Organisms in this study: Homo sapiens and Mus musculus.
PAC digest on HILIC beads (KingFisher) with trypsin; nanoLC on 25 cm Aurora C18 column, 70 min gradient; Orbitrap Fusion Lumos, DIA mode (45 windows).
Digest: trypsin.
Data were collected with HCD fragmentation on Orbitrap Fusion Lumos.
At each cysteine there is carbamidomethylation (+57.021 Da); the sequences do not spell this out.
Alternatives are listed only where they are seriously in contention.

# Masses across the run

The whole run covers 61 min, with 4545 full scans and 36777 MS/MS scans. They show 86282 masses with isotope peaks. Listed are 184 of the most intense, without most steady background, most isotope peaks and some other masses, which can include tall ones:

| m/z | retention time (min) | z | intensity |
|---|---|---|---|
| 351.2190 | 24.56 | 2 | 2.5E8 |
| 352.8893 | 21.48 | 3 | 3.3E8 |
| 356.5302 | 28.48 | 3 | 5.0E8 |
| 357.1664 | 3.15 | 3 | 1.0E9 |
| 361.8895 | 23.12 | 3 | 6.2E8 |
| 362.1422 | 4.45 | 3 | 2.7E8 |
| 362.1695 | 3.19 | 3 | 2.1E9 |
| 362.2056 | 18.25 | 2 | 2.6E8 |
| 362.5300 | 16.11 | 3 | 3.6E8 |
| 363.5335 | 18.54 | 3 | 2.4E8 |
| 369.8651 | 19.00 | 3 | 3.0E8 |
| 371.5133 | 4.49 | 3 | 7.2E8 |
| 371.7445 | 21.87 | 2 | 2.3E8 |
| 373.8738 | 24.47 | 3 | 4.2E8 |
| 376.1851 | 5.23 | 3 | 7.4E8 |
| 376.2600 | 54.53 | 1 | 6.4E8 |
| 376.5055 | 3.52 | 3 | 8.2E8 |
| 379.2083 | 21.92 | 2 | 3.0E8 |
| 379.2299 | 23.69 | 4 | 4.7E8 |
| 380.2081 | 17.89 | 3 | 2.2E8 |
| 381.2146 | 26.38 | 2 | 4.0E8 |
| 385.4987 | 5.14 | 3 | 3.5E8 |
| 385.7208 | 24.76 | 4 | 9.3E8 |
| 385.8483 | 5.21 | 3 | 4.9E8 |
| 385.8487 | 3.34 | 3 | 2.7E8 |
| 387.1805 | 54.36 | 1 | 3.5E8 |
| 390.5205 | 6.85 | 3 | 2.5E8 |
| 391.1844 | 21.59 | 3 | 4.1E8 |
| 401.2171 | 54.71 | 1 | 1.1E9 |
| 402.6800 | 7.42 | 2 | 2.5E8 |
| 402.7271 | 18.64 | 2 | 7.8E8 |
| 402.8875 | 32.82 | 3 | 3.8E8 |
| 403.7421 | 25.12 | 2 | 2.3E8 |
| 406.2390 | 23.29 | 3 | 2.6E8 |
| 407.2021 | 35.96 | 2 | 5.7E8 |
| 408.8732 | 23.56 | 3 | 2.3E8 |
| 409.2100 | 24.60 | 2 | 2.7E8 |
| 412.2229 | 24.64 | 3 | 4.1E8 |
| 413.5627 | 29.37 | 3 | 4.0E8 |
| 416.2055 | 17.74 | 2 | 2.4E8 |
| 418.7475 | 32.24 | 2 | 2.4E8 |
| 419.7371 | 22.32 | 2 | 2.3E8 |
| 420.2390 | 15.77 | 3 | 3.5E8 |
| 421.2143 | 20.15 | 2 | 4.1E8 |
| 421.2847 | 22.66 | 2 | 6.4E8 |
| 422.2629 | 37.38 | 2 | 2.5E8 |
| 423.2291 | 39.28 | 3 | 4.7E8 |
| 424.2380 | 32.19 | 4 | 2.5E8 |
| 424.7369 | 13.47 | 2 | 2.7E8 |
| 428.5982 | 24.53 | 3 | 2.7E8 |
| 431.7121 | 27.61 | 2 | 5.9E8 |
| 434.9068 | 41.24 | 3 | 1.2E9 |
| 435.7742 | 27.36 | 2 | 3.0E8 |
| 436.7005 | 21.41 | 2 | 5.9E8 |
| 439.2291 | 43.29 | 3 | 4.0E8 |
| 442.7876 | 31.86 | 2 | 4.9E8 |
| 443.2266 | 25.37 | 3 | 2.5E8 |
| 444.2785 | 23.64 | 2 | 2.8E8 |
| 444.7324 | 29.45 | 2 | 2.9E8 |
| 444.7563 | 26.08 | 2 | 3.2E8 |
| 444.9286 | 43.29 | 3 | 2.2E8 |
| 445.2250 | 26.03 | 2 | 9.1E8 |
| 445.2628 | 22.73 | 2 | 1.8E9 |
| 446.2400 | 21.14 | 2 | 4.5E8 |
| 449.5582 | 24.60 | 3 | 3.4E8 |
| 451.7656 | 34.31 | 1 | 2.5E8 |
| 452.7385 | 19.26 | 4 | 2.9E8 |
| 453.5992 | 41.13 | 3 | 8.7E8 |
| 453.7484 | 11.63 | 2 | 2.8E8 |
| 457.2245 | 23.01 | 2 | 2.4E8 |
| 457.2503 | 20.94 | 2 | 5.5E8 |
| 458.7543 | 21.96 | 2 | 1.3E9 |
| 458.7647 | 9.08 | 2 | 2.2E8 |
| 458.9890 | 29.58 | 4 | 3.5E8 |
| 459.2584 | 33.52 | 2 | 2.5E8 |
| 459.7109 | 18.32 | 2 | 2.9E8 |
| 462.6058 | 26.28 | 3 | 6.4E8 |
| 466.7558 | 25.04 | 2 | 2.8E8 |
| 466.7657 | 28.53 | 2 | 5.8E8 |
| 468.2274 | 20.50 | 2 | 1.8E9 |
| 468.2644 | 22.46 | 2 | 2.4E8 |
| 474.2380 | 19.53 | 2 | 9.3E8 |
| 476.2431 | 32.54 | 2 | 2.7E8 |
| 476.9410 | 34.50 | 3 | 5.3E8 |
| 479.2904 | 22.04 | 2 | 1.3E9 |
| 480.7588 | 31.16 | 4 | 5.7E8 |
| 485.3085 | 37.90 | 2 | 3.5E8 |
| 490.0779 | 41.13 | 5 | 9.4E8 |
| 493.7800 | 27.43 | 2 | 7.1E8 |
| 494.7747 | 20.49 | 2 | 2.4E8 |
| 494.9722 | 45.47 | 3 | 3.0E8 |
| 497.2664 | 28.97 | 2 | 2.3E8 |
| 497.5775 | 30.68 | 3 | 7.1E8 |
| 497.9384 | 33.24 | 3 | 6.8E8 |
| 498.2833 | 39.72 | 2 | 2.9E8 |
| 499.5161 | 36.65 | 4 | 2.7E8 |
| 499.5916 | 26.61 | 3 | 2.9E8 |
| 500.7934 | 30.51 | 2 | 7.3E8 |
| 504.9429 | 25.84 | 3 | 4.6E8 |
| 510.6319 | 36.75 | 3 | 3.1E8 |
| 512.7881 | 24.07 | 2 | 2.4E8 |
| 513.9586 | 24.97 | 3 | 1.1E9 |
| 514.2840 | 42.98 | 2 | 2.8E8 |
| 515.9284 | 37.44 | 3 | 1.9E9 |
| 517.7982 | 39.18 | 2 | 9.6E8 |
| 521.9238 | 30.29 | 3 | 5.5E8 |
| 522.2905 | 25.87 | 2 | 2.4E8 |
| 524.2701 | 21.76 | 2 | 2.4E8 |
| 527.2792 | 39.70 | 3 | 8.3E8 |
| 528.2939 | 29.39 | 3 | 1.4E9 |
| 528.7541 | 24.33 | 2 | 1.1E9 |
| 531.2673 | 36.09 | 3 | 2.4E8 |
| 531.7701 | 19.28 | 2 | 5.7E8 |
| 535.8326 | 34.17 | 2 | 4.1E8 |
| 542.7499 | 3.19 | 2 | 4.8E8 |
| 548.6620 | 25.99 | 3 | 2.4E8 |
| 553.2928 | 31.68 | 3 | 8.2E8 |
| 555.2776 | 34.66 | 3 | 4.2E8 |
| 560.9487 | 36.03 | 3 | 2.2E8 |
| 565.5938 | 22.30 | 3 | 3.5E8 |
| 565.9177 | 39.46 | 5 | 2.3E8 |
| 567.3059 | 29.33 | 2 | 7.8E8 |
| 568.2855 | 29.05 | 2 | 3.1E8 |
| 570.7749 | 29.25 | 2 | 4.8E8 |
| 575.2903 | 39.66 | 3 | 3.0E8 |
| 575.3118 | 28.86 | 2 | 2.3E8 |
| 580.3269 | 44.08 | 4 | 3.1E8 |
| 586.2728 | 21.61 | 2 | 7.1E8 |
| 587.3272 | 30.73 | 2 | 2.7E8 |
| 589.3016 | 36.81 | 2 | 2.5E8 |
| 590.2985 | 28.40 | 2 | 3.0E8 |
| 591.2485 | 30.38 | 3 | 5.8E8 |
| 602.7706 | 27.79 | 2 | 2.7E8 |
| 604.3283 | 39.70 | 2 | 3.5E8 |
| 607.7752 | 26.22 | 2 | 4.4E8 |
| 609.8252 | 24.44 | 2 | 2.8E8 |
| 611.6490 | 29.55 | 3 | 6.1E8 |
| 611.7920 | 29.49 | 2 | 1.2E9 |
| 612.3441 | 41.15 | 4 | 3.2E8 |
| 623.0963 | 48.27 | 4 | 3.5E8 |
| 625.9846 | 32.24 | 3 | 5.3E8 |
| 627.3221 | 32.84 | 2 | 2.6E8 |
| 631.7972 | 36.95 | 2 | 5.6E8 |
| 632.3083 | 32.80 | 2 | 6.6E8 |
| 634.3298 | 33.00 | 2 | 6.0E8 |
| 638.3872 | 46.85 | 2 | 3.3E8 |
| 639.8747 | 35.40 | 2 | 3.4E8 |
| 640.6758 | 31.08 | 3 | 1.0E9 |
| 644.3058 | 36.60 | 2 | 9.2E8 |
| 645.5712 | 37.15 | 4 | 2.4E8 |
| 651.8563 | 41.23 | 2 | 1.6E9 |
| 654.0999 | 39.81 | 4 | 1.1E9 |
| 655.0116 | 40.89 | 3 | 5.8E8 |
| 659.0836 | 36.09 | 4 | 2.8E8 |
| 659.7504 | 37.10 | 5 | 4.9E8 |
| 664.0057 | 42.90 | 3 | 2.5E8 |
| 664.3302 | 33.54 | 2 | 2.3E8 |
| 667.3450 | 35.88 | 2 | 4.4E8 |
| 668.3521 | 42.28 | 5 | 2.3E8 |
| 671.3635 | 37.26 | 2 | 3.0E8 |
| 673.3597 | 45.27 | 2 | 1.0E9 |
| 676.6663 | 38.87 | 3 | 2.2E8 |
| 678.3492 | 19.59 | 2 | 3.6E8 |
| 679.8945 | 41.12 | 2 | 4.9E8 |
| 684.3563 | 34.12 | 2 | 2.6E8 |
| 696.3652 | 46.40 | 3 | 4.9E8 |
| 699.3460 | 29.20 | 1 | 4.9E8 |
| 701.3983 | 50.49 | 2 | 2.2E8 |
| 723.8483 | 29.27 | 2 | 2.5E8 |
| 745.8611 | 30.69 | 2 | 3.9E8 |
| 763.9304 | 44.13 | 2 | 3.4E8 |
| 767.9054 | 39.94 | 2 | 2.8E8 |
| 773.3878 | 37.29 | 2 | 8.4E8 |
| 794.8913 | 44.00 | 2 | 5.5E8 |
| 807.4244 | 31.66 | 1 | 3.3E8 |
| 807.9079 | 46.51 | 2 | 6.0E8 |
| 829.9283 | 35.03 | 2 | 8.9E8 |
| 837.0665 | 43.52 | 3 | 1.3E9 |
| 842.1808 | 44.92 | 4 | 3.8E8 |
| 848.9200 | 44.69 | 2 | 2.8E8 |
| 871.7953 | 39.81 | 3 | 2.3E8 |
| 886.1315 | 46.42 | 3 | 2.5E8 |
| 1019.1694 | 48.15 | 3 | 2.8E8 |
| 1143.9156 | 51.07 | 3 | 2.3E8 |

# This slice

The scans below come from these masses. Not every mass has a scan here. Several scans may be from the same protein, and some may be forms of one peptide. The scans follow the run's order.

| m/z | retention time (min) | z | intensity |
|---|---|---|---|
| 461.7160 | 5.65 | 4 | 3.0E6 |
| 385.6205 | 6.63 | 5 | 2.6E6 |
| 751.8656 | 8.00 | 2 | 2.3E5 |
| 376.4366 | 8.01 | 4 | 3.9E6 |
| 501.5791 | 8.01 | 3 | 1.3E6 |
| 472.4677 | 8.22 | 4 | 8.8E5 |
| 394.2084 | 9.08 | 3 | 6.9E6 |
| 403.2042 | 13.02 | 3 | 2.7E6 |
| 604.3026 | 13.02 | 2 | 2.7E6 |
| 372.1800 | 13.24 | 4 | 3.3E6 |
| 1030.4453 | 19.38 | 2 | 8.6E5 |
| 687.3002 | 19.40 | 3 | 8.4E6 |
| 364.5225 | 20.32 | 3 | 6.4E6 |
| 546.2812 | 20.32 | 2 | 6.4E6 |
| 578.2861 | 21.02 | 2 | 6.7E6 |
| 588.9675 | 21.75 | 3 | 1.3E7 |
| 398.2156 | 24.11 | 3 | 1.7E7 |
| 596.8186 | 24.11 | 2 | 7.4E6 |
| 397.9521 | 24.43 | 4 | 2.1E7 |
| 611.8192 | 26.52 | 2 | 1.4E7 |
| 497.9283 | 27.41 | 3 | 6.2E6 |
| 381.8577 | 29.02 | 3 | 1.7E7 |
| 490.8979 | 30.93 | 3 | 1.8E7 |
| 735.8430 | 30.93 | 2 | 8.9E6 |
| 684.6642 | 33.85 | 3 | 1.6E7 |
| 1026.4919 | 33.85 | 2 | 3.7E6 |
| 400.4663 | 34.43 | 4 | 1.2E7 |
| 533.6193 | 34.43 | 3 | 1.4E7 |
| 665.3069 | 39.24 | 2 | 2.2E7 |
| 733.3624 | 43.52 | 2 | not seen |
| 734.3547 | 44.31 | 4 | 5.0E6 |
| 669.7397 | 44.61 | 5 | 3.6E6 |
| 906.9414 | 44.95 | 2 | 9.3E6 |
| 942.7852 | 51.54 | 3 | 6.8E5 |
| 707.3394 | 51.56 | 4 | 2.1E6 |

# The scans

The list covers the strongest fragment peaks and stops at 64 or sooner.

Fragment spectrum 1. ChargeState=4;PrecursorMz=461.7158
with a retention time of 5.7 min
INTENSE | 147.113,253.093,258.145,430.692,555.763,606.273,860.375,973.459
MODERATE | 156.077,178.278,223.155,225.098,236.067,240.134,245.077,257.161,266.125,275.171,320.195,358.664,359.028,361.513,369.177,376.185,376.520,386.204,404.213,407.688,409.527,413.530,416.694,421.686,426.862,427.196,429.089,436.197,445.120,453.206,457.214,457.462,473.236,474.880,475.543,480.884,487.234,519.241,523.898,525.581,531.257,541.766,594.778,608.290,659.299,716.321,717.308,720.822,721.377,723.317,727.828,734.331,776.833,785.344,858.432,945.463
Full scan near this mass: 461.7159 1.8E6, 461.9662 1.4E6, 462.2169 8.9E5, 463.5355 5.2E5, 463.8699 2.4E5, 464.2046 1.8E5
Annotated peaks: b2 at 253.093 | y5 at 606.273 | b8 at 973.459 | y2-NH3 at 258.145 | b7²⁺ at 430.692 | b9²⁺ at 555.763 | y1 at 147.113 | b7 at 860.375 | b12³⁺ at 480.884 | y6 at 734.331 | y2 at 275.171 | b12²⁺ at 720.822 | b13²⁺ at 785.344 | y6-NH3 at 717.308 | y4 at 519.241 | a8 at 945.463 | y6-H2O²⁺ at 358.664 | b13³⁺ at 523.898 | precursor-NH3⁴⁺ at 457.462 | b7-H2O²⁺ at 421.686 | y13³⁺ at 531.257 | precursor-H2O⁴⁺ at 457.214 | a2 at 225.098 | y2-H2O at 257.161 | b8²⁺ at 487.234 | y3-H2O at 386.204 | y3 at 404.213 | b6 at 723.317 | y7-H2O²⁺ at 427.196 | internal-DE at 245.077 | y6-H2O at 716.321 | b13-NH3²⁺ at 776.833 | y7²⁺ at 436.197 | internal-HQ at 266.125 | b10³⁺ at 413.530
Proposed peptides: {"DHNAREHIHQSDEQK": "99%"}
Protein: Ubiquitin carboxyl-terminal hydrolase 53 (USP53, Q70EK8)

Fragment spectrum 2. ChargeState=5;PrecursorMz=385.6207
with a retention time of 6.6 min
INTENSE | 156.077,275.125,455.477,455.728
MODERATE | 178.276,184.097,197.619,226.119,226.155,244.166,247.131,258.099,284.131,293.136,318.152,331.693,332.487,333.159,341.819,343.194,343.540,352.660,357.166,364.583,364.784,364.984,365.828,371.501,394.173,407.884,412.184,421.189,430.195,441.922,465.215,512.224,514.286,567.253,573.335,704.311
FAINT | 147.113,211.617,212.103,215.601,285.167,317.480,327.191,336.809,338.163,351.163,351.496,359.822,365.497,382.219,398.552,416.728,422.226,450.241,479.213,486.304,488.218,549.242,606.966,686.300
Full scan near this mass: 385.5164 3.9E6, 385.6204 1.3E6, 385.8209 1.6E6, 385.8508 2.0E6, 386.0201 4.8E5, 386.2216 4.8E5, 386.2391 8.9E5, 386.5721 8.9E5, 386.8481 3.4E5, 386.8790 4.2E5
Annotated peaks: y2 at 244.166 | b8²⁺ at 514.286 | y5 at 573.335 | y2-H2O at 226.155 | b8³⁺ at 343.194 | b3 at 422.226 | b7²⁺ at 450.241 | y1 at 147.113 | precursor-NH3⁵⁺ at 382.219 | b2 at 285.167 | y4 at 486.304 | b3²⁺ at 211.617
Proposed peptides: {"RQHSPRHKPNISNKPK": "90%"}
Protein: Ubiquitin carboxyl-terminal hydrolase 53 (USP53, Q70EK8)

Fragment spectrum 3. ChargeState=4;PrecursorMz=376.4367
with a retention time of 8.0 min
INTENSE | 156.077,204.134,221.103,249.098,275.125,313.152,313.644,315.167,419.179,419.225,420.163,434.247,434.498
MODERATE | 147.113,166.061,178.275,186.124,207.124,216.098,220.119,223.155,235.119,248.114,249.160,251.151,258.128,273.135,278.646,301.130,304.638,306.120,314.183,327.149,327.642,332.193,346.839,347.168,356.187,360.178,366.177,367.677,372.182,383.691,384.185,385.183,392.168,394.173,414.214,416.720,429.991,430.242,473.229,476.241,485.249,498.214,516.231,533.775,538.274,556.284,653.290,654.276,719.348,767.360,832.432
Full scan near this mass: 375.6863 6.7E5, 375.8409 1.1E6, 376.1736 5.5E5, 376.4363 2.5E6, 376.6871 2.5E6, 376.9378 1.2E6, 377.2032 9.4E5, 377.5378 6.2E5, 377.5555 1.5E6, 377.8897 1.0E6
Annotated peaks: y4 at 419.225 | b2-NH3 at 249.098 | y2 at 204.134 | b4-NH3 at 420.163 | b4-H2O at 419.179 | y3-NH3 at 315.167 | internal-PH at 235.119 | b6-H2O²⁺ at 327.149 | b2-H2O at 248.114 | y8²⁺ at 485.249 | y6 at 719.348 | y5 at 556.284 | b6-NH3²⁺ at 327.642 | b7-NH3²⁺ at 384.185 | b6-NH3 at 654.276 | b7-H2O²⁺ at 383.691 | y1 at 147.113 | internal-PH-CO at 207.124 | b5-H2O at 516.231 | y5²⁺ at 278.646 | y7 at 832.432 | b3-NH3 at 306.120 | y2-H2O at 186.124 | b7-NH3 at 767.360 | internal-YH at 301.130 | y5-H2O at 538.274 | internal-HL at 251.151 | y7²⁺ at 416.720 | internal-HL-CO at 223.155 | internal-SQ at 216.098 | y6²⁺ at 360.178 | precursor-NH3⁴⁺ at 372.182 | y9²⁺ at 533.775 | y3-H2O at 314.183 | y9³⁺ at 356.187 | internal-YH-CO at 273.135 | y3 at 332.193 | internal-HLY at 414.214 | y8-H2O²⁺ at 476.241 | b6-H2O at 653.290
Proposed peptides: {"QHGNPHLYHSQGK": "99%"}
Protein: Ubiquitin carboxyl-terminal hydrolase 53 (USP53, Q70EK8)

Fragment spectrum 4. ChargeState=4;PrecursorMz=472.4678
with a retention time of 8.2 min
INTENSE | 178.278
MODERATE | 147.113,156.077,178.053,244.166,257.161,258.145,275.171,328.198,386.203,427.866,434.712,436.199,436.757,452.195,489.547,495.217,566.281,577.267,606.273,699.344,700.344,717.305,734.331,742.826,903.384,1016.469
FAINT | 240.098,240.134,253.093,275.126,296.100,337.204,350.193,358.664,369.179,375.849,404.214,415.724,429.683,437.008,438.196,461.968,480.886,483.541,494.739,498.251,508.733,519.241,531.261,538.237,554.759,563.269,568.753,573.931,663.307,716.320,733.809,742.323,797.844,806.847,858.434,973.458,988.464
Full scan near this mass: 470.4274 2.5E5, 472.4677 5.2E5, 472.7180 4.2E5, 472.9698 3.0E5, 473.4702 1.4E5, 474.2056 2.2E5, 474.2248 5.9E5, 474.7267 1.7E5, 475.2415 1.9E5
Against scan 1, this peptide measures about 43.01 Da heavier. Recurring here: scan 1's y1, y2, y3, y4, y5, y6, y7²⁺ and y13³⁺. Shifted by that mass, divided by the ion's charge: scan 1's b2 to 296.100, b7 to 903.384, b7²⁺ to 452.195, b8 to 1016.469, b8²⁺ to 508.733.
Annotated peaks: y5 at 606.273 | y1 at 147.113 | b7²⁺ at 452.195 | y2-NH3 at 258.145 | b7 at 903.384 | y2 at 275.171 | y6-NH3 at 717.305 | y6 at 734.331 | b8 at 1016.469 | b9²⁺ at 577.267 | b10³⁺ at 427.866 | y3-H2O at 386.203 | y2-H2O at 257.161 | y7²⁺ at 436.199 | b12³⁺ at 495.217 | b12²⁺ 13C at 742.826 | b13³⁺ at 538.237 | y6-H2O at 716.320 | y6-H2O²⁺ at 358.664 | b2 at 296.100 | a8 at 988.464 | y4 at 519.241 | b12²⁺ at 742.323 | y3 at 404.214 | b9-NH3²⁺ at 568.753 | b8²⁺ at 508.733 | y13³⁺ at 531.261 | b12-NH3²⁺ at 733.809 | b13²⁺ at 806.847 | b13-H2O²⁺ at 797.844
Proposed peptides: {"[Carbamyl]-DHNAREHIHQSDEQK": "85%"}
Protein: Ubiquitin carboxyl-terminal hydrolase 53 (USP53, Q70EK8)

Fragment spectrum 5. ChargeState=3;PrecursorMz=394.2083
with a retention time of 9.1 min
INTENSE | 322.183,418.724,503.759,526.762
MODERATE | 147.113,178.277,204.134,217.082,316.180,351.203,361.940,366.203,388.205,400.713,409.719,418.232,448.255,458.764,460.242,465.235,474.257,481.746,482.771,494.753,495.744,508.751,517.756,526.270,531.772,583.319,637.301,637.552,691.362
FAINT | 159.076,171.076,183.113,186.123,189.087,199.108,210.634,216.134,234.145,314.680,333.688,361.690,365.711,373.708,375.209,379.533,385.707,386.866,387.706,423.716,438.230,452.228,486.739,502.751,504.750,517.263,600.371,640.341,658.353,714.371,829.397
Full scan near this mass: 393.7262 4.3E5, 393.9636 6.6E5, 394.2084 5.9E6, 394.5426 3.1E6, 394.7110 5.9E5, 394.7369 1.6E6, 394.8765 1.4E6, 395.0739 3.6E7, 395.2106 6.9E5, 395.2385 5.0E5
Annotated peaks: y8³⁺ at 322.183 | b9²⁺ at 517.756 | y1 at 147.113 | y8²⁺ at 482.771 | y8-NH3²⁺ at 474.257 | b9-H2O²⁺ at 508.751 | b2 at 217.082 | y9-NH3²⁺ at 531.772 | y6-H2O at 691.362 | precursor-H2O³⁺ at 388.205 | b8-H2O²⁺ at 465.235 | y2 at 234.145 | b7²⁺ at 423.716 | a2 at 189.087 | b7-NH3 at 829.397 | b5²⁺ at 314.680 | y2-H2O at 216.134
Proposed peptides: {"TDVRRMSTSK": "99%"}
Protein: DNA annealing helicase and endonuclease ZRANB3 (ZRANB3, Q5FWF4)

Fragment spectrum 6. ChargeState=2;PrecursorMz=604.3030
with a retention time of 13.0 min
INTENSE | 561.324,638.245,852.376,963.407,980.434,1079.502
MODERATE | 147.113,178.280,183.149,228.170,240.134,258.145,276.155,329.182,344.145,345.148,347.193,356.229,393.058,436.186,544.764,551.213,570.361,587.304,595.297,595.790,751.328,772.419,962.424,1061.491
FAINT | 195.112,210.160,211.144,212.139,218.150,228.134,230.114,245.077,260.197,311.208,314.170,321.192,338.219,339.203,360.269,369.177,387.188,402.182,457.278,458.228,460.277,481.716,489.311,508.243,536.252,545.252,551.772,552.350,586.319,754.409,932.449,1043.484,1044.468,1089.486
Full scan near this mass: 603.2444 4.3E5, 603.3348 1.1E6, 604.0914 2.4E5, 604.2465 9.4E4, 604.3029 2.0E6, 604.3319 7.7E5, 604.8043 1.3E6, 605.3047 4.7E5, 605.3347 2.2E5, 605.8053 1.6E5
Annotated peaks: y8 at 980.434 | y9 at 1079.502 | y7 at 852.376 | y8-NH3 at 963.407 | y5 at 638.245 | y3 at 436.186 | precursor-NH3²⁺ at 595.790 | internal-VQT at 329.182 | y6 at 751.328 | y1 at 147.113 | b2 at 228.170 | b9 at 1061.491 | y2 at 276.155 | y8-H2O at 962.424 | b7 at 772.419 | y2-H2O at 258.145 | b5 at 570.361 | precursor-H2O²⁺ at 595.297 | y4 at 551.213 | b3 at 356.229 | y8-H2O²⁺ at 481.716 | b3-H2O at 338.219 | b8 at 932.449 | b2-H2O at 210.160 | b2-NH3 at 211.144 | b5-H2O at 552.350 | b4 at 457.278 | b9-H2O at 1043.484 | b3-NH3 at 339.203 | internal-VQ at 228.134 | b7-H2O at 754.409 | b9-NH3 at 1044.468 | internal-QT at 230.114
Proposed peptides: {"KVQTISDCEK": "99%"}
Protein: DNA annealing helicase and endonuclease ZRANB3 (ZRANB3, Q5FWF4)

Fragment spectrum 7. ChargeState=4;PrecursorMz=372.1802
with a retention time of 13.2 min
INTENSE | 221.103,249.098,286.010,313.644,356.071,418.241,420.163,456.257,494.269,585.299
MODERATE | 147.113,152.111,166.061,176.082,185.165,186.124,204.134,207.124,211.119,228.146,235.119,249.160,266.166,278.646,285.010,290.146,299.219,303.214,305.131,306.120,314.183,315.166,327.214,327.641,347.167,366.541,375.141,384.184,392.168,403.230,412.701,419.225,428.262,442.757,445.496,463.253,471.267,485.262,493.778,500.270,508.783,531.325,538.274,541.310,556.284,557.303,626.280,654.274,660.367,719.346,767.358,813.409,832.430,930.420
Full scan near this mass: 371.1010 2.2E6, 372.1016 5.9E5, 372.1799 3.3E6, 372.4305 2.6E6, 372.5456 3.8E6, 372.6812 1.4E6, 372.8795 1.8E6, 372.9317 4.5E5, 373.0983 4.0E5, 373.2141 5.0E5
Relative to scan 3, the neutral mass is about 17.03 Da lighter. The peaks in common include scan 3's y1, y2, y4, y5, y5²⁺, y6 and y7.
Annotated peaks: b2 at 249.098 | a2 at 221.103 | b4 at 420.163 | y4 at 419.225 | y2 at 204.134 | b6²⁺ at 327.641 | b6 at 654.274 | b7²⁺ at 384.184 | a4 at 392.168 | y3-NH3 at 315.166 | y5 at 556.284 | y1 at 147.113 | b3 at 306.120 | b7 at 767.358 | y6 at 719.346 | y5²⁺ at 278.646 | b8 at 930.420 | y7 at 832.430 | a6 at 626.280 | y5-H2O at 538.274 | y3-H2O at 314.183 | y2-H2O at 186.124
Proposed peptides: {"[Gln->pyro-Glu]-QHGNPHLYHSQGK": "99%"}
Protein: Ubiquitin carboxyl-terminal hydrolase 53 (USP53, Q70EK8)

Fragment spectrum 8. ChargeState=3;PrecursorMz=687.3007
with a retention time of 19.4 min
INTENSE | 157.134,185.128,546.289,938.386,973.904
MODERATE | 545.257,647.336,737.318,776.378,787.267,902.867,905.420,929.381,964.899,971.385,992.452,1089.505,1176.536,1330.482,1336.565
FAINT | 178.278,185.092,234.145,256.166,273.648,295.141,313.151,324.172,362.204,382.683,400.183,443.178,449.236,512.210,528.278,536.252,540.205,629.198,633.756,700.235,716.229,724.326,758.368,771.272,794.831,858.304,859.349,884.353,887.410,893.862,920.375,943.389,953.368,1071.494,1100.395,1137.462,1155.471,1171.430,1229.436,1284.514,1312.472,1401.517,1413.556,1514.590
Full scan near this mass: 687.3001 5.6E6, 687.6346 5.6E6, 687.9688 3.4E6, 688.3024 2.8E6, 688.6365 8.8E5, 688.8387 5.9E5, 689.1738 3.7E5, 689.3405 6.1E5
Annotated peaks: y17²⁺ at 938.386 | y5 at 546.289 | a2 at 157.134 | y18²⁺ at 973.904 | b2 at 185.128 | y16²⁺ at 902.867 | y6 at 647.336 | y10 at 1089.505 | y17-H2O²⁺ at 929.381 | b9 at 971.385 | y7 at 776.378 | y11 at 1176.536 | y8 at 905.420 | y9 at 992.452 | y10²⁺ at 545.257 | y12 at 1336.565 | y18-H2O²⁺ at 964.899 | y13²⁺ at 737.318 | y2 at 234.145 | b3 at 256.166 | y14²⁺ at 794.831 | y5²⁺ at 273.648 | y4 at 449.236 | b9-H2O at 953.368 | y16-H2O²⁺ at 893.862 | b12 at 1284.514 | y5-H2O at 528.278 | b11 at 1155.471 | y7-H2O at 758.368 | b8 at 884.353 | b13 at 1413.556 | internal-PSQ-H2O at 295.141 | y10-H2O at 1071.494 | y15²⁺ at 859.349 | y3 at 362.204 | y8-H2O at 887.410 | y6²⁺ at 324.172 | y10-H2O²⁺ at 536.252 | internal-PSQ at 313.151 | internal-PSQS at 400.183 | b11-H2O at 1137.462 | internal-PSEE at 443.178 | b7 at 724.326 | internal-SP at 185.092 | b12-H2O²⁺ at 633.756 | a9 at 943.389
Proposed peptides: {"LAASEDHCSPSEETPSQSK": "99%"}
Protein: DNA annealing helicase and endonuclease ZRANB3 (ZRANB3, Q5FWF4)

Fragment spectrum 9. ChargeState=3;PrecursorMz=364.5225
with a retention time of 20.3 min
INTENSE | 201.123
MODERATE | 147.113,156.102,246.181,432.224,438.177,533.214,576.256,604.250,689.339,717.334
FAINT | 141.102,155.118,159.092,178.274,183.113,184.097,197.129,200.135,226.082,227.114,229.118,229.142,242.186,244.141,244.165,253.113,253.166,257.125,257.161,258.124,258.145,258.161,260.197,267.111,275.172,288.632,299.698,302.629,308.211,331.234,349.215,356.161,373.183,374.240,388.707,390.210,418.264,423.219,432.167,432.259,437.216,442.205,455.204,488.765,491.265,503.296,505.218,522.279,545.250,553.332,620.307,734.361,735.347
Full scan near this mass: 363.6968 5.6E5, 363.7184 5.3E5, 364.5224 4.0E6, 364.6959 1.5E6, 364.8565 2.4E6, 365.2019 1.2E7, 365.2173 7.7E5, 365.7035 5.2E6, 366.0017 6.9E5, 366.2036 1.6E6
Annotated peaks: a2 at 201.123 | y7²⁺ at 432.224 | y1 at 147.113 | internal-SREC at 533.214 | y2 at 260.197 | internal-SRE at 373.183 | y5 at 620.307 | y3 at 331.234 | b2 at 229.118 | y8²⁺ at 488.765 | y6²⁺ at 388.707 | y4 at 491.265 | y7-H2O²⁺ at 423.219 | y2-H2O at 242.186
Proposed peptides: {"DISRECALK": "99%"}
Protein: Ubiquitin carboxyl-terminal hydrolase 53 (USP53, Q70EK8)

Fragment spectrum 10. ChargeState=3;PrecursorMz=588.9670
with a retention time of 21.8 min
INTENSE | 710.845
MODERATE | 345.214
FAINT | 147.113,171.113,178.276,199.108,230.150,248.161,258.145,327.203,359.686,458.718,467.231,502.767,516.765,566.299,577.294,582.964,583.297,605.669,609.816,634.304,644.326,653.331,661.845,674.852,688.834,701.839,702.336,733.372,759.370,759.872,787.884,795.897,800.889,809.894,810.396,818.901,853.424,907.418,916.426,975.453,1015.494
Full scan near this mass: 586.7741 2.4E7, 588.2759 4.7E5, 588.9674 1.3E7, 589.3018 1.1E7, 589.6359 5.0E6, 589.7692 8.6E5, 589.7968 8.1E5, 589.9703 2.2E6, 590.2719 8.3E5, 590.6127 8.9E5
Annotated peaks: b12²⁺ at 710.845 | y3 at 345.214 | y1 at 147.113 | b12-NH3²⁺ at 702.336 | y2 at 248.161 | b14²⁺ 13C at 810.396 | b14²⁺ at 809.894 | precursor-NH3³⁺ at 583.297 | precursor-H2O³⁺ at 582.964 | y3-H2O at 327.203 | b12-H2O²⁺ at 701.839 | b9²⁺ at 566.299 | y7 at 733.372 | internal-PT at 199.108 | b8²⁺ at 516.765 | b11²⁺ at 653.331 | b14-H2O²⁺ at 800.889 | y14-H2O²⁺ at 795.897 | b13²⁺ 13C at 759.872 | y6 at 634.304 | b13²⁺ at 759.370 | internal-PT-CO at 171.113 | b7-NH3 at 916.426 | b5²⁺ at 359.686 | b10²⁺ at 609.816 | b8-NH3 at 1015.494 | b11-H2O²⁺ at 644.326 | b7²⁺ at 467.231 | b7-NH3²⁺ at 458.718 | y2-H2O at 230.150
Proposed peptides: {"RFREENTVVSSDPTK": "99%"}
Protein: DNA annealing helicase and endonuclease ZRANB3 (ZRANB3, Q5FWF4)

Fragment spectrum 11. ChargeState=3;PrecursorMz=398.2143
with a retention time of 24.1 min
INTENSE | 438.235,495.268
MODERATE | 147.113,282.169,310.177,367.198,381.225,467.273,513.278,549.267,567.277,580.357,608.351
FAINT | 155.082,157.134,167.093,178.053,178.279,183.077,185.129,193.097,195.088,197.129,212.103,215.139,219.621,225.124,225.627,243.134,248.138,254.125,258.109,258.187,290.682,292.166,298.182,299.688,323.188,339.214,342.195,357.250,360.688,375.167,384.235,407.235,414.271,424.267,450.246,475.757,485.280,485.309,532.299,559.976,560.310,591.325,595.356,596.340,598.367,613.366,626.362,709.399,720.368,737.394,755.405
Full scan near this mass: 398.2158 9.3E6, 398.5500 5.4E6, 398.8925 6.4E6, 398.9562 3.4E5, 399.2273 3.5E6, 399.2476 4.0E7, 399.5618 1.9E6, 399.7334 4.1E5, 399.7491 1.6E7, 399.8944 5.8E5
Annotated peaks: b4-H2O at 495.268 | y4 at 438.235 | b5-H2O at 608.351 | y3 at 367.198 | y1 at 147.113 | y5-H2O at 549.267 | y2 at 310.177 | b4 at 513.278 | y5 at 567.277 | b3-H2O at 381.225 | b5 at 626.362 | b6-H2O at 737.394 | a2 at 215.139 | a5 at 598.367 | y8²⁺ at 475.757 | b6 at 755.405 | y2-H2O at 292.166 | y9²⁺ at 532.299 | a4 at 485.280 | b4-H2O²⁺ at 248.138 | y4²⁺ at 219.621 | b2 at 243.134 | internal-LRN at 384.235 | internal-EAG at 258.109 | b2-H2O at 225.124
Proposed peptides: {"ELRNLEAGYK": "99%"}
Protein: Ubiquitin carboxyl-terminal hydrolase 53 (USP53, Q70EK8)

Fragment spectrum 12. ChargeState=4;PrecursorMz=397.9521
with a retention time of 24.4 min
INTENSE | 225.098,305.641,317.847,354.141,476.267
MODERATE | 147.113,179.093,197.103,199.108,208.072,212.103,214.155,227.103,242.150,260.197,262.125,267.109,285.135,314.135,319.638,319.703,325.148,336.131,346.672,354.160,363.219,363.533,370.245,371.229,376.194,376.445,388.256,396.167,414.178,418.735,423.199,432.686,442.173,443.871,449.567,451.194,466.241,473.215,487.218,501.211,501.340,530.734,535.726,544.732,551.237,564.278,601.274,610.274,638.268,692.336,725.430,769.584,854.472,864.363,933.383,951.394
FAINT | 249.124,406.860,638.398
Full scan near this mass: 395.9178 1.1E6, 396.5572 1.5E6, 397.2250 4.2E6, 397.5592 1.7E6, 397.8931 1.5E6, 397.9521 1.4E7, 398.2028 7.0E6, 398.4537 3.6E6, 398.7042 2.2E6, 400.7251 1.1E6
Annotated peaks: b2 at 225.098 | b3 at 354.141 | y8²⁺ at 476.267 | y8³⁺ at 317.847 | b4 at 501.211 | y4 at 501.340 | y1 at 147.113 | y3-NH3 at 371.229 | y6 at 725.430 | b9²⁺ at 544.732 | y2 at 260.197 | a2 at 197.103 | y12⁴⁺ at 376.194 | b5 at 638.268 | internal-LQ at 242.150 | internal-HEF at 414.178 | y7 at 854.472 | internal-PESHLQ at 692.336 | internal-HEF-H2O at 396.167 | y3-H2O at 370.245 | y12⁴⁺ 13C at 376.445 | internal-PE-CO at 199.108 | y3 at 388.256 | b9-H2O²⁺ at 535.726 | a5 at 610.274 | internal-HPES at 451.194 | internal-PESHL at 564.278 | internal-PE at 227.103 | b7 at 864.363 | y7-H2O²⁺ at 418.735 | y6²⁺ at 363.219 | b5²⁺ at 319.638 | b3-H2O at 336.131 | b11³⁺ at 443.871 | b7²⁺ at 432.686 | a4 at 473.215 | internal-HE at 267.109 | y5²⁺ at 319.703 | internal-SHLQ at 466.241 | b8 at 951.394 | internal-LQ-CO at 214.155 | internal-PES at 314.135 | internal-HEFH at 551.237 | b8-H2O at 933.383 | b10²⁺ at 601.274 | y9³⁺ at 363.533 | internal-FH at 285.135 | y5 at 638.398
Proposed peptides: {"SHEFHPESHLQIK": "99%"}
Protein: Ubiquitin carboxyl-terminal hydrolase 53 (USP53, Q70EK8)

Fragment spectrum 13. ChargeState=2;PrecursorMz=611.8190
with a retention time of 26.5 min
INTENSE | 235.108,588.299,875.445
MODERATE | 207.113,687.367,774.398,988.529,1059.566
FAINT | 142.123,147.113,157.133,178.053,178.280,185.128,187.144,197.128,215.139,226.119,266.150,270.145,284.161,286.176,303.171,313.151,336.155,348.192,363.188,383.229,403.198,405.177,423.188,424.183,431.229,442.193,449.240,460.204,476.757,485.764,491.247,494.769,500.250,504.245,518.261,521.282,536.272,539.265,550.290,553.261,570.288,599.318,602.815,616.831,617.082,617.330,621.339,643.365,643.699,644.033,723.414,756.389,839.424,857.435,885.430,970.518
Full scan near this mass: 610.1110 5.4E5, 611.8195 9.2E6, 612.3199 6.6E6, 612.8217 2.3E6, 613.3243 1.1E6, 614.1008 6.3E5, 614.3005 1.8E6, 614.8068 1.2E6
Annotated peaks: y8 at 875.445 | y5 at 588.299 | b2 at 235.108 | y7 at 774.398 | y9 at 988.529 | a2 at 207.113 | y6 at 687.367 | y10 at 1059.566 | internal-IT at 215.139 | y3 at 363.188 | b3 at 348.192 | b4 at 449.240 | internal-PQSE at 442.193 | internal-IT-CO at 187.144 | y5-H2O at 570.288 | y8-H2O at 857.435 | b6-H2O at 617.330 | y9-H2O²⁺ at 485.764 | internal-PQ at 226.119 | b4-H2O at 431.229 | internal-SVP at 284.161 | internal-PQS at 313.151 | b5-H2O at 518.261 | y9-H2O at 970.518 | precursor-H2O²⁺ at 602.815 | internal-AIT at 286.176 | y1 at 147.113 | internal-AI-CO at 157.133 | y10-H2O²⁺ at 521.282 | y9²⁺ at 494.769 | y4 at 491.247 | internal-SVP-H2O at 266.150 | y7-H2O at 756.389 | internal-AI at 185.128 | internal-VP at 197.128 | b5 at 536.272
Proposed peptides: {"YAITSVPQSEK": "99%"}
Protein: Ubiquitin carboxyl-terminal hydrolase 53 (USP53, Q70EK8)

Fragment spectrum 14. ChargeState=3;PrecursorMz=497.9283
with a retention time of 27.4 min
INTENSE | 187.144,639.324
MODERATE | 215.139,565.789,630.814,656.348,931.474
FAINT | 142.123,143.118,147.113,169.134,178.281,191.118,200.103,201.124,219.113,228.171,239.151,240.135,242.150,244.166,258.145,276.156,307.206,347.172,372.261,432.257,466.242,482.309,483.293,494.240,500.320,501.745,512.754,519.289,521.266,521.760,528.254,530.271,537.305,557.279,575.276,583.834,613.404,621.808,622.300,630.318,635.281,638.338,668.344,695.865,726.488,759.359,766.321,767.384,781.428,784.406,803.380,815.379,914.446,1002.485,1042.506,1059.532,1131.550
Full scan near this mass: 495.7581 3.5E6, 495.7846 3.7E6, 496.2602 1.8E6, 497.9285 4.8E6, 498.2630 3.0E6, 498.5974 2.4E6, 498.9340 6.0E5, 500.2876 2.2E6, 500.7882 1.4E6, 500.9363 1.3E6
Annotated peaks: y10²⁺ at 639.324 | a2 at 187.144 | y9²⁺ at 565.789 | y7 at 931.474 | b2 at 215.139 | y5 at 656.348 | y10-NH3²⁺ at 630.814 | y6 at 784.406 | y8²⁺ at 530.271 | b9-H2O²⁺ at 521.760 | y4 at 519.289 | internal-FAQ at 347.172 | y10-H2O²⁺ at 630.318 | y8-H2O²⁺ at 521.266 | internal-FA-CO at 191.118 | y7²⁺ at 466.242 | y8 at 1059.532 | internal-FA at 219.113 | y11²⁺ at 695.865 | y1 at 147.113 | y9-NH3²⁺ at 557.279 | internal-FAQF at 494.240 | y3 at 432.257 | internal-AQ at 200.103 | y6-NH3 at 767.384 | y2-H2O at 258.145 | y5-H2O at 638.338 | b9-H2O at 1042.506 | y2 at 276.156 | y7-NH3 at 914.446
Proposed peptides: {"TIFAQFQHSREK": "99%"}
Protein: Ubiquitin carboxyl-terminal hydrolase 53 (USP53, Q70EK8)

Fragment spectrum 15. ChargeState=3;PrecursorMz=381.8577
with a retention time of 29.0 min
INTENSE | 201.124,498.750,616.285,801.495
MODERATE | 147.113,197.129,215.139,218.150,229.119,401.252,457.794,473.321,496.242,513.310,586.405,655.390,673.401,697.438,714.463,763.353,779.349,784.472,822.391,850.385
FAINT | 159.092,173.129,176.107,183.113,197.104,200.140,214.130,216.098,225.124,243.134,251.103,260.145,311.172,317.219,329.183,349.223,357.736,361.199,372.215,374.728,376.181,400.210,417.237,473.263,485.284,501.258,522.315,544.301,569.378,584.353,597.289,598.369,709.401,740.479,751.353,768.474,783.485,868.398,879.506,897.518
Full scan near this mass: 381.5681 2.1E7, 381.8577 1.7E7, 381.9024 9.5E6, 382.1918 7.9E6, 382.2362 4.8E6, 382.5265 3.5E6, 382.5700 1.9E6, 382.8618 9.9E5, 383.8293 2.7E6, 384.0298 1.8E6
Annotated peaks: y2-NH3 at 201.124 | y8²⁺ at 498.750 | y1 at 147.113 | y2 at 218.150 | b6 at 763.353 | y4 at 496.242 | y2-H2O at 200.140 | b3 at 361.199 | internal-GRWT at 501.258 | imm W at 159.092 | precursor-NH3³⁺ at 376.181 | y5 at 597.289 | internal-GRW at 400.210
Proposed peptides: {"FGRWTDYAK": "99%"}
Protein: DNA annealing helicase and endonuclease ZRANB3 (ZRANB3, Q5FWF4)
Looks chimeric with: VELSQLRVAK/3 at m/z 381.57, with b2 at 229.119 | y3 at 317.219 | y4 at 473.321 | y5 at 586.405 | y6 at 714.463 | y7 at 801.495

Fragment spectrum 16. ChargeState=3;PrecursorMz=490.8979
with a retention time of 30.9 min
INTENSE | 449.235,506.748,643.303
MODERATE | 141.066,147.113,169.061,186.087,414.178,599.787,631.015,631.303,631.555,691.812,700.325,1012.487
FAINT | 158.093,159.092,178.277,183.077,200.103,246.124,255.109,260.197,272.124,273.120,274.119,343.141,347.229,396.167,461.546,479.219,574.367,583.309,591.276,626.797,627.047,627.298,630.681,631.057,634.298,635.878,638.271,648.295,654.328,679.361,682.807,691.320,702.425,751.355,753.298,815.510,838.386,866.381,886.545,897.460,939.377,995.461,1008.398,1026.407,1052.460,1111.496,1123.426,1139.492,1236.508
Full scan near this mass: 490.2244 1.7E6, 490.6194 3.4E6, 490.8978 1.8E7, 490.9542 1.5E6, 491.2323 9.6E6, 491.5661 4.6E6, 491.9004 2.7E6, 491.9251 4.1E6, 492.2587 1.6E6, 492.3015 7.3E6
Annotated peaks: y10²⁺ at 643.303 | y8²⁺ at 506.748 | y7²⁺ at 449.235 | y11-NH3²⁺ at 691.812 | y9²⁺ at 599.787 | y11²⁺ at 700.325 | y1 at 147.113 | b2-NH3 at 169.061 | b2 at 186.087 | y8 at 1012.487 | imm W at 159.092 | internal-SW-CO at 246.124 | y11-H2O²⁺ at 691.320 | y7 at 897.460 | y10-H2O²⁺ at 634.298 | y2 at 260.197 | internal-SW at 274.119 | y3 at 347.229 | y5 at 654.328 | b3-H2O at 255.109 | b3 at 273.120 | a2 at 158.093 | y9-NH3²⁺ at 591.276 | y8-NH3 at 995.461
Proposed peptides: {"ANSWDSRFCSLK": "99%"}
Protein: DNA annealing helicase and endonuclease ZRANB3 (ZRANB3, Q5FWF4)

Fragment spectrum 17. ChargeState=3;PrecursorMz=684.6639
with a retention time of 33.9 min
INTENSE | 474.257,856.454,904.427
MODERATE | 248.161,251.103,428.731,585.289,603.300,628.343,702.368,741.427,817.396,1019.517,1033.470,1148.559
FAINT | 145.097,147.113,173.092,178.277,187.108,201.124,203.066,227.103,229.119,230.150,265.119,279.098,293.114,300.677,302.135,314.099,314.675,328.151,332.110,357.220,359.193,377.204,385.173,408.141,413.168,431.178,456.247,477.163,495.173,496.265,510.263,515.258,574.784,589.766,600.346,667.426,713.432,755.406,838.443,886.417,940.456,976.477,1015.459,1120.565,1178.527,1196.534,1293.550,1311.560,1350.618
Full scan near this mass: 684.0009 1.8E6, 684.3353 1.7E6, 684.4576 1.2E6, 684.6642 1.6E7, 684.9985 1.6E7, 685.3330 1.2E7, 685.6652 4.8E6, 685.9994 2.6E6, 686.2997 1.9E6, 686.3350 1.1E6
Annotated peaks: b8 at 856.454 | y8 at 904.427 | y4 at 474.257 | b7 at 741.427 | b9 at 1019.517 | b6 at 628.343 | y6 at 702.368 | y7 at 817.396 | y5 at 603.300 | y9 at 1033.470 | y5-H2O at 585.289 | y2 at 248.161 | internal-DY-CO at 251.103 | b10 at 1148.559 | b8²⁺ at 428.731 | b12 at 1350.618 | internal-YE at 293.114 | y9-H2O at 1015.459 | a2 at 145.097 | b5 at 515.258 | internal-DY at 279.098 | y11 at 1311.560 | internal-PET at 328.151 | y4-NH3²⁺ at 229.119 | a7 at 713.432 | b2 at 173.092 | y10 at 1196.534 | internal-DYE at 408.141 | a6 at 600.346 | internal-YE-CO at 265.119 | y4-H2O at 456.247 | y8-H2O at 886.417 | internal-EP at 227.103 | b9²⁺ at 510.263 | y16²⁺ at 940.456 | internal-SD at 203.066 | b10²⁺ at 574.784 | y1 at 147.113 | a10 at 1120.565 | y3-H2O at 359.193 | internal-ESD-H2O at 314.099 | internal-ESDV at 431.178 | y2-H2O at 230.150 | internal-SDV at 302.135 | y10-H2O at 1178.527 | internal-DYES at 495.173 | b6²⁺ at 314.675 | b8-H2O at 838.443 | internal-ESD at 332.110 | y3 at 377.204 | y10-H2O²⁺ at 589.766 | y11-H2O at 1293.550
Proposed peptides: {"TAARDIIDYESDVEPETK": "99%"}
Protein: DNA annealing helicase and endonuclease ZRANB3 (ZRANB3, Q5FWF4)

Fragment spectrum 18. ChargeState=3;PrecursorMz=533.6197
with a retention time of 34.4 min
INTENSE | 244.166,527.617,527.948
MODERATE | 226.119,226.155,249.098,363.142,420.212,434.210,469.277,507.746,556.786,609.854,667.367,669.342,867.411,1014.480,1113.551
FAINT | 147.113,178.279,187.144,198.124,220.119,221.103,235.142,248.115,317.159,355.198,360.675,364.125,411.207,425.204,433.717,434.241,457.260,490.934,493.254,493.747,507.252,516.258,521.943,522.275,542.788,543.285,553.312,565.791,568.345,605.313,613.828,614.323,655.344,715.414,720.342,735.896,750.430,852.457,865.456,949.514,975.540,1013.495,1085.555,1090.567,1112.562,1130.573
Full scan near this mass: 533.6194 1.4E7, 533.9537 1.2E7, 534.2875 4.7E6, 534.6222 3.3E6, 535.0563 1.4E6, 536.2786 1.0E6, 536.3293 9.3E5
Annotated peaks: precursor-NH3³⁺ at 527.948 | precursor-H2O³⁺ at 527.617 | y2 at 244.166 | y4 at 469.277 | y10²⁺ at 609.854 | y11²⁺ at 667.367 | b9-H2O²⁺ at 556.786 | b9-NH3 at 1113.551 | b8-NH3 at 1014.480 | b8-NH3²⁺ at 507.746 | internal-PQ at 226.119 | b2-NH3 at 249.098 | b11-H2O²⁺ at 669.342 | y2-H2O at 226.155 | b3-H2O at 363.142 | b7-NH3 at 867.411 | b7-NH3²⁺ at 434.210 | b8-H2O²⁺ at 507.252 | y12³⁺ at 490.934 | internal-HDIR at 522.275 | b3-NH3 at 364.125 | b9-H2O at 1112.562 | y6 at 715.414 | y1 at 147.113 | y5 at 568.345 | b2-H2O at 248.115 | y9²⁺ at 553.312 | b10-H2O²⁺ at 605.313 | b6-NH3²⁺ at 360.675 | internal-PQ-CO at 198.124 | y12²⁺ at 735.896 | b5-NH3²⁺ at 317.159 | b10²⁺ at 614.323 | b8-H2O at 1013.495 | b9 at 1130.573 | y3-NH3 at 355.198 | y4²⁺ at 235.142 | b6-NH3 at 720.342 | b9²⁺ at 565.791 | b8²⁺ at 516.258 | y8 at 949.514 | b7-H2O²⁺ at 433.717
Proposed peptides: {"QHDIRSFFVPQPK": "99%"}
Protein: DNA annealing helicase and endonuclease ZRANB3 (ZRANB3, Q5FWF4)

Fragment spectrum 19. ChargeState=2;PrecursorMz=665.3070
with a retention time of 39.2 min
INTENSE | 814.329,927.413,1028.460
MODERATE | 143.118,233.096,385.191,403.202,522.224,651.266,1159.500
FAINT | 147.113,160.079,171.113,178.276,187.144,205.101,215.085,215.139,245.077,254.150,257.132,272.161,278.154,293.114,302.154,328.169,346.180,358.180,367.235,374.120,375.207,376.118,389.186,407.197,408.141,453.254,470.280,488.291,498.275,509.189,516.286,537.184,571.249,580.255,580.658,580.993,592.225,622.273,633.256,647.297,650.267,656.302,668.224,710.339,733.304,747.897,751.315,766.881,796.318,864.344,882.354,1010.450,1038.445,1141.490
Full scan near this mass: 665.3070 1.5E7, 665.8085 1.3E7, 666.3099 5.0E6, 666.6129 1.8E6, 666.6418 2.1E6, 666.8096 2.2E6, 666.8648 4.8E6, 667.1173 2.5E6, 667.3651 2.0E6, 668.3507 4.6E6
Annotated peaks: y6 at 814.329 | y8 at 1028.460 | y7 at 927.413 | y9 at 1159.500 | a2 at 143.118 | b4-H2O at 385.191 | y5 at 651.266 | b4 at 403.202 | y4 at 522.224 | internal-MT at 233.096 | b2 at 171.113 | y2 at 278.154 | precursor-H2O²⁺ at 656.302 | b5-H2O at 498.275 | y9-H2O²⁺ at 571.249 | b3 at 302.154 | internal-MT-H2O at 215.085 | internal-MT-CO at 205.101 | y9-H2O at 1141.490 | y3 at 407.197 | internal-YEDE at 537.184 | internal-LMT-H2O at 328.169 | internal-TI-CO at 187.144 | y3-H2O at 389.186 | y1 at 147.113 | internal-YED at 408.141 | y8-H2O at 1010.450 | y5-H2O at 633.256 | a5 at 488.291 | internal-TI at 215.139 | internal-YE at 293.114 | internal-ED at 245.077 | internal-EDE at 374.120 | a4 at 375.207 | internal-LMT at 346.180 | b5 at 516.286 | y6-H2O at 796.318 | y9²⁺ at 580.255 | internal-DEM at 376.118
Proposed peptides: {"GLMTIYEDEMK": "99%"}
Protein: Ubiquitin carboxyl-terminal hydrolase 53 (USP53, Q70EK8)

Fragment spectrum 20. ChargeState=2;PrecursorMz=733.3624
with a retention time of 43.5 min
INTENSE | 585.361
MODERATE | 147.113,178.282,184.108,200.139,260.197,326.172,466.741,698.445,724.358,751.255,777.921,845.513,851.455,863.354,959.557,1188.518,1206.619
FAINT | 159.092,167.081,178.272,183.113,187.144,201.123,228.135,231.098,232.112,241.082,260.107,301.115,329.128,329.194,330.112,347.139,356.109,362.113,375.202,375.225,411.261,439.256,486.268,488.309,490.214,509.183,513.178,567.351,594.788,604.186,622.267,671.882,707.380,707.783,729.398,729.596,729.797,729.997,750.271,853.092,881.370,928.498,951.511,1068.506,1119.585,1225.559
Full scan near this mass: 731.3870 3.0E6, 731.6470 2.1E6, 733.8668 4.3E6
Annotated peaks: y5 at 585.361 | precursor-H2O²⁺ at 724.358 | b6-NH3 at 751.255 | y10 at 1206.619 | y2 at 260.197 | y6 at 698.445 | b7-H2O at 863.354 | internal-PLD at 326.172 | y1 at 147.113 | b10-H2O at 1188.518 | y8 at 959.557 | y7 at 845.513 | a2 at 232.112 | internal-IPLD at 439.256 | y3 at 375.225 | b6-H2O at 750.271 | y9 at 1119.585 | b2 at 260.107 | b5-NH3 at 604.186 | internal-SCNF at 509.183 | b3-NH3 at 330.112 | internal-SCN at 362.113 | b3-H2O at 329.128 | b7 at 881.370 | internal-NFI at 375.202 | y5-H2O at 567.351 | b3 at 347.139 | y4 at 488.309
Proposed peptides: {"QMSCNFIPLDIK": "99%"}
Protein: DNA annealing helicase and endonuclease ZRANB3 (ZRANB3, Q5FWF4)

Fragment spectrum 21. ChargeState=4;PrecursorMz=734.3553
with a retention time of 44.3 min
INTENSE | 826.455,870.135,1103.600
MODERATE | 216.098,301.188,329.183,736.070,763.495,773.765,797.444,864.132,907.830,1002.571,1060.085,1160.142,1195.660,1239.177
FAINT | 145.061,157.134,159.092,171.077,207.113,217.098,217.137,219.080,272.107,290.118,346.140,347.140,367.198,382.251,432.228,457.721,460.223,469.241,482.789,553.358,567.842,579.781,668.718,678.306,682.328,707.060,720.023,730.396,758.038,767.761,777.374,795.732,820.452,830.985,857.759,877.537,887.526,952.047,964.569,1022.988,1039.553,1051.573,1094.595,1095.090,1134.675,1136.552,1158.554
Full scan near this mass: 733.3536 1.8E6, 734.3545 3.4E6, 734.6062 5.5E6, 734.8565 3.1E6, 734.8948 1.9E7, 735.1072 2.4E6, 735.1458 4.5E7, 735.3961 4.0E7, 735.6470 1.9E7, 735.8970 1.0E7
Annotated peaks: y21³⁺ at 758.038 | y22³⁺ at 795.732 | y11²⁺ at 579.781 | y19²⁺ at 1022.988 | y21²⁺ at 1136.552 | b3-H2O at 346.140 | y8 at 777.374 | y23³⁺ at 857.759 | a2 at 207.113 | y19³⁺ at 682.328 | imm W at 159.092 | y11 at 1158.554 | b2-H2O at 217.098 | y9²⁺ at 457.721 | b18³⁺ at 720.023 | y7 at 678.306
Proposed peptides: {"FSEWLNIENSERTGLPFHVDNSASGK": "90%"}
Protein: Ubiquitin carboxyl-terminal hydrolase 53 (USP53, Q70EK8)

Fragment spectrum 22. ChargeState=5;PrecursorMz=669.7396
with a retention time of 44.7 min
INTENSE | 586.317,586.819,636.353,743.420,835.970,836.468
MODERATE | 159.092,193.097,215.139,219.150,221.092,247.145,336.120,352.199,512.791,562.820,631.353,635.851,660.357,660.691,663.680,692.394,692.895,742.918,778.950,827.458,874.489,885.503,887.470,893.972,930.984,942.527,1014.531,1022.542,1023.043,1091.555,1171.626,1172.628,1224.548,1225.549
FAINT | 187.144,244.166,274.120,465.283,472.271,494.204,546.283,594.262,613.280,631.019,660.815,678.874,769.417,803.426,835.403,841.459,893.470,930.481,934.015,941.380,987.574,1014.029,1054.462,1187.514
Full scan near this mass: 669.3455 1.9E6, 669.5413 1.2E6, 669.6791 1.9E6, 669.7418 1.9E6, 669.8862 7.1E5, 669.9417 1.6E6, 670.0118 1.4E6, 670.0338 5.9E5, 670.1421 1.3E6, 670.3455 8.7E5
Annotated peaks: y14²⁺ 13C at 836.468 | y14²⁺ at 835.970 | a2 at 219.150 | y17²⁺ 13C at 1023.043 | y16²⁺ at 942.527 | y17²⁺ at 1022.542 | y13²⁺ at 778.950 | y15²⁺ at 885.503 | y14-NH3²⁺ at 827.458 | b2 at 247.145 | y17-NH3²⁺ 13C at 1014.531 | b10²⁺ at 594.262 | y17-NH3²⁺ at 1014.029 | y16-NH3²⁺ at 934.015 | y2 at 244.166 | b10 at 1187.514
Proposed peptides: {"VFETEHGVCQLCNVNAQELFLRLRDAPK selected as M+1": "90%"}
Protein: DNA annealing helicase and endonuclease ZRANB3 (ZRANB3, Q5FWF4)

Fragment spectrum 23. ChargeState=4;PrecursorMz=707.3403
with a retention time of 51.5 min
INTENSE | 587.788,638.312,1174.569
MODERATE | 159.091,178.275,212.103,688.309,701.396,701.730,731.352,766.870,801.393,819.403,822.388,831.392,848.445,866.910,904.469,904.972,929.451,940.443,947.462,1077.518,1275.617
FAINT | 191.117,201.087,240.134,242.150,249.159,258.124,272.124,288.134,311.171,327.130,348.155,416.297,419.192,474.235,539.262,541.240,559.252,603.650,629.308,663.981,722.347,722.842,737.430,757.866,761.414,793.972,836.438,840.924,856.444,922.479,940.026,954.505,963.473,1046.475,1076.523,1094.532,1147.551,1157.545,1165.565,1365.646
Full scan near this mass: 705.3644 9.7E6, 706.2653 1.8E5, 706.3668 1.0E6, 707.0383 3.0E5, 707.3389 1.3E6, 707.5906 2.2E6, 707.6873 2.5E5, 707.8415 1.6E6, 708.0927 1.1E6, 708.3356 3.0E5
Annotated peaks: y10²⁺ at 587.788 | y10 at 1174.569 | y11²⁺ at 638.312 | y14²⁺ at 831.392 | y12²⁺ at 731.352 | y13²⁺ at 766.870 | y15²⁺ at 866.910 | b7 at 947.462 | y11 at 1275.617 | imm W at 159.091 | internal-PN at 212.103 | y16²⁺ at 940.443 | y14-H2O²⁺ at 822.388 | b5-H2O at 688.309 | y7 at 848.445 | b6 at 819.403 | b6-H2O at 801.393 | y9 at 1077.518 | b7-H2O at 929.451 | internal-AE at 201.087 | y8 at 963.473 | b8 at 1094.532 | b2-H2O at 240.134 | y12-NH3²⁺ at 722.842 | internal-AW at 258.124 | b4 at 559.252 | internal-FAE at 348.155 | y12-H2O²⁺ at 722.347 | y9²⁺ at 539.262 | b7²⁺ at 474.235 | b9 at 1165.565 | y6 at 761.414 | y13-H2O²⁺ at 757.866 | b8-H2O at 1076.523 | y3 at 416.297 | internal-PND at 327.130 | y11-H2O²⁺ at 629.308 | b4-H2O at 541.240 | internal-WT at 288.134 | internal-LQ at 242.150 | b9-H2O at 1147.551 | b11 at 1365.646 | internal-FAEA at 419.192 | internal-AEA at 272.124 | y10-NH3 at 1157.545
Proposed peptides: {"EKWDFLQFAEAWTPNDSSEELRK": "99%"}
Protein: DNA annealing helicase and endonuclease ZRANB3 (ZRANB3, Q5FWF4)

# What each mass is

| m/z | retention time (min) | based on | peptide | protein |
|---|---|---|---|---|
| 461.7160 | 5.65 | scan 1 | DHNAREHIHQSDEQK | USP53 |
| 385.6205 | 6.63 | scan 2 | RQHSPRHKPNISNKPK | USP53 |
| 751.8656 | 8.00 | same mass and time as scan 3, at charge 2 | QHGNPHLYHSQGK | USP53 |
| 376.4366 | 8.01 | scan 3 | QHGNPHLYHSQGK | USP53 |
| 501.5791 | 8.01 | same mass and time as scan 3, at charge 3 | QHGNPHLYHSQGK | USP53 |
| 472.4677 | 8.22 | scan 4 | [Carbamyl]-DHNAREHIHQSDEQK | USP53 |
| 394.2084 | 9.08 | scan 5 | TDVRRMSTSK | ZRANB3 |
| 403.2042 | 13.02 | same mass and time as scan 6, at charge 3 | KVQTISDCEK | ZRANB3 |
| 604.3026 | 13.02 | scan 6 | KVQTISDCEK | ZRANB3 |
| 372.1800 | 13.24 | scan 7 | [Gln->pyro-Glu]-QHGNPHLYHSQGK | USP53 |
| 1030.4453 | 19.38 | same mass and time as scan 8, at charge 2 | LAASEDHCSPSEETPSQSK | ZRANB3 |
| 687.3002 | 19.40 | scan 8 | LAASEDHCSPSEETPSQSK | ZRANB3 |
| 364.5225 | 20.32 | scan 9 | DISRECALK | USP53 |
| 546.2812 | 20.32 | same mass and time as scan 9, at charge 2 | DISRECALK | USP53 |
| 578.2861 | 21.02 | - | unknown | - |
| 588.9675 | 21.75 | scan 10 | RFREENTVVSSDPTK | ZRANB3 |
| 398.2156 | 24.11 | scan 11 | ELRNLEAGYK | USP53 |
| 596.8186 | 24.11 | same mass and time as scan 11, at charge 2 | ELRNLEAGYK | USP53 |
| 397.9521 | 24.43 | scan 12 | SHEFHPESHLQIK | USP53 |
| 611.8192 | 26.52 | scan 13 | YAITSVPQSEK | USP53 |
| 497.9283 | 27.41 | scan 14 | TIFAQFQHSREK | USP53 |
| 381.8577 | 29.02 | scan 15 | FGRWTDYAK | ZRANB3 |
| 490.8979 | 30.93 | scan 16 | ANSWDSRFCSLK | ZRANB3 |
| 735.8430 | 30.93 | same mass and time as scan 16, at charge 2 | ANSWDSRFCSLK | ZRANB3 |
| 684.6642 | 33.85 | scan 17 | TAARDIIDYESDVEPETK | ZRANB3 |
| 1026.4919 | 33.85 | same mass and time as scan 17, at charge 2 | TAARDIIDYESDVEPETK | ZRANB3 |
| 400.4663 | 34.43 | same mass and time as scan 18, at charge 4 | QHDIRSFFVPQPK | ZRANB3 |
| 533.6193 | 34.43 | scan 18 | QHDIRSFFVPQPK | ZRANB3 |
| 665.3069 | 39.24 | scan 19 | GLMTIYEDEMK | USP53 |
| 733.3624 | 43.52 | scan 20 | QMSCNFIPLDIK | ZRANB3 |
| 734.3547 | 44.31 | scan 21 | FSEWLNIENSERTGLPFHVDNSASGK | USP53 |
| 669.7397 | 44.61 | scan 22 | VFETEHGVCQLCNVNAQELFLRLRDAPK selected as M+1 | ZRANB3 |
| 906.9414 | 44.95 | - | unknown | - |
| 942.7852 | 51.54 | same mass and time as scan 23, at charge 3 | EKWDFLQFAEAWTPNDSSEELRK | ZRANB3 |
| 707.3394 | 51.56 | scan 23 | EKWDFLQFAEAWTPNDSSEELRK | ZRANB3 |

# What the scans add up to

- Scans 1, 2, 3, 4, 7, 9, 11, 12, 13, 14, 19 and 21: 10 peptides of Ubiquitin carboxyl-terminal hydrolase 53 (USP53, Q70EK8). These scans cover residues 80-91, 443-451, 501-513, 603-618, 637-647, 755-777, 804-818, 827-852 and 929-939 of its 1073 residues.
- Scans 5, 6, 8, 10, 15, 16, 17, 18, 20, 22 and 23: 11 peptides of DNA annealing helicase and endonuclease ZRANB3 (ZRANB3, Q5FWF4). These scans cover residues 117-126, 210-218, 485-507, 519-531, 544-576, 580-598, 677-686, 754-765, 928-939 and 957-984 of its 1079 residues.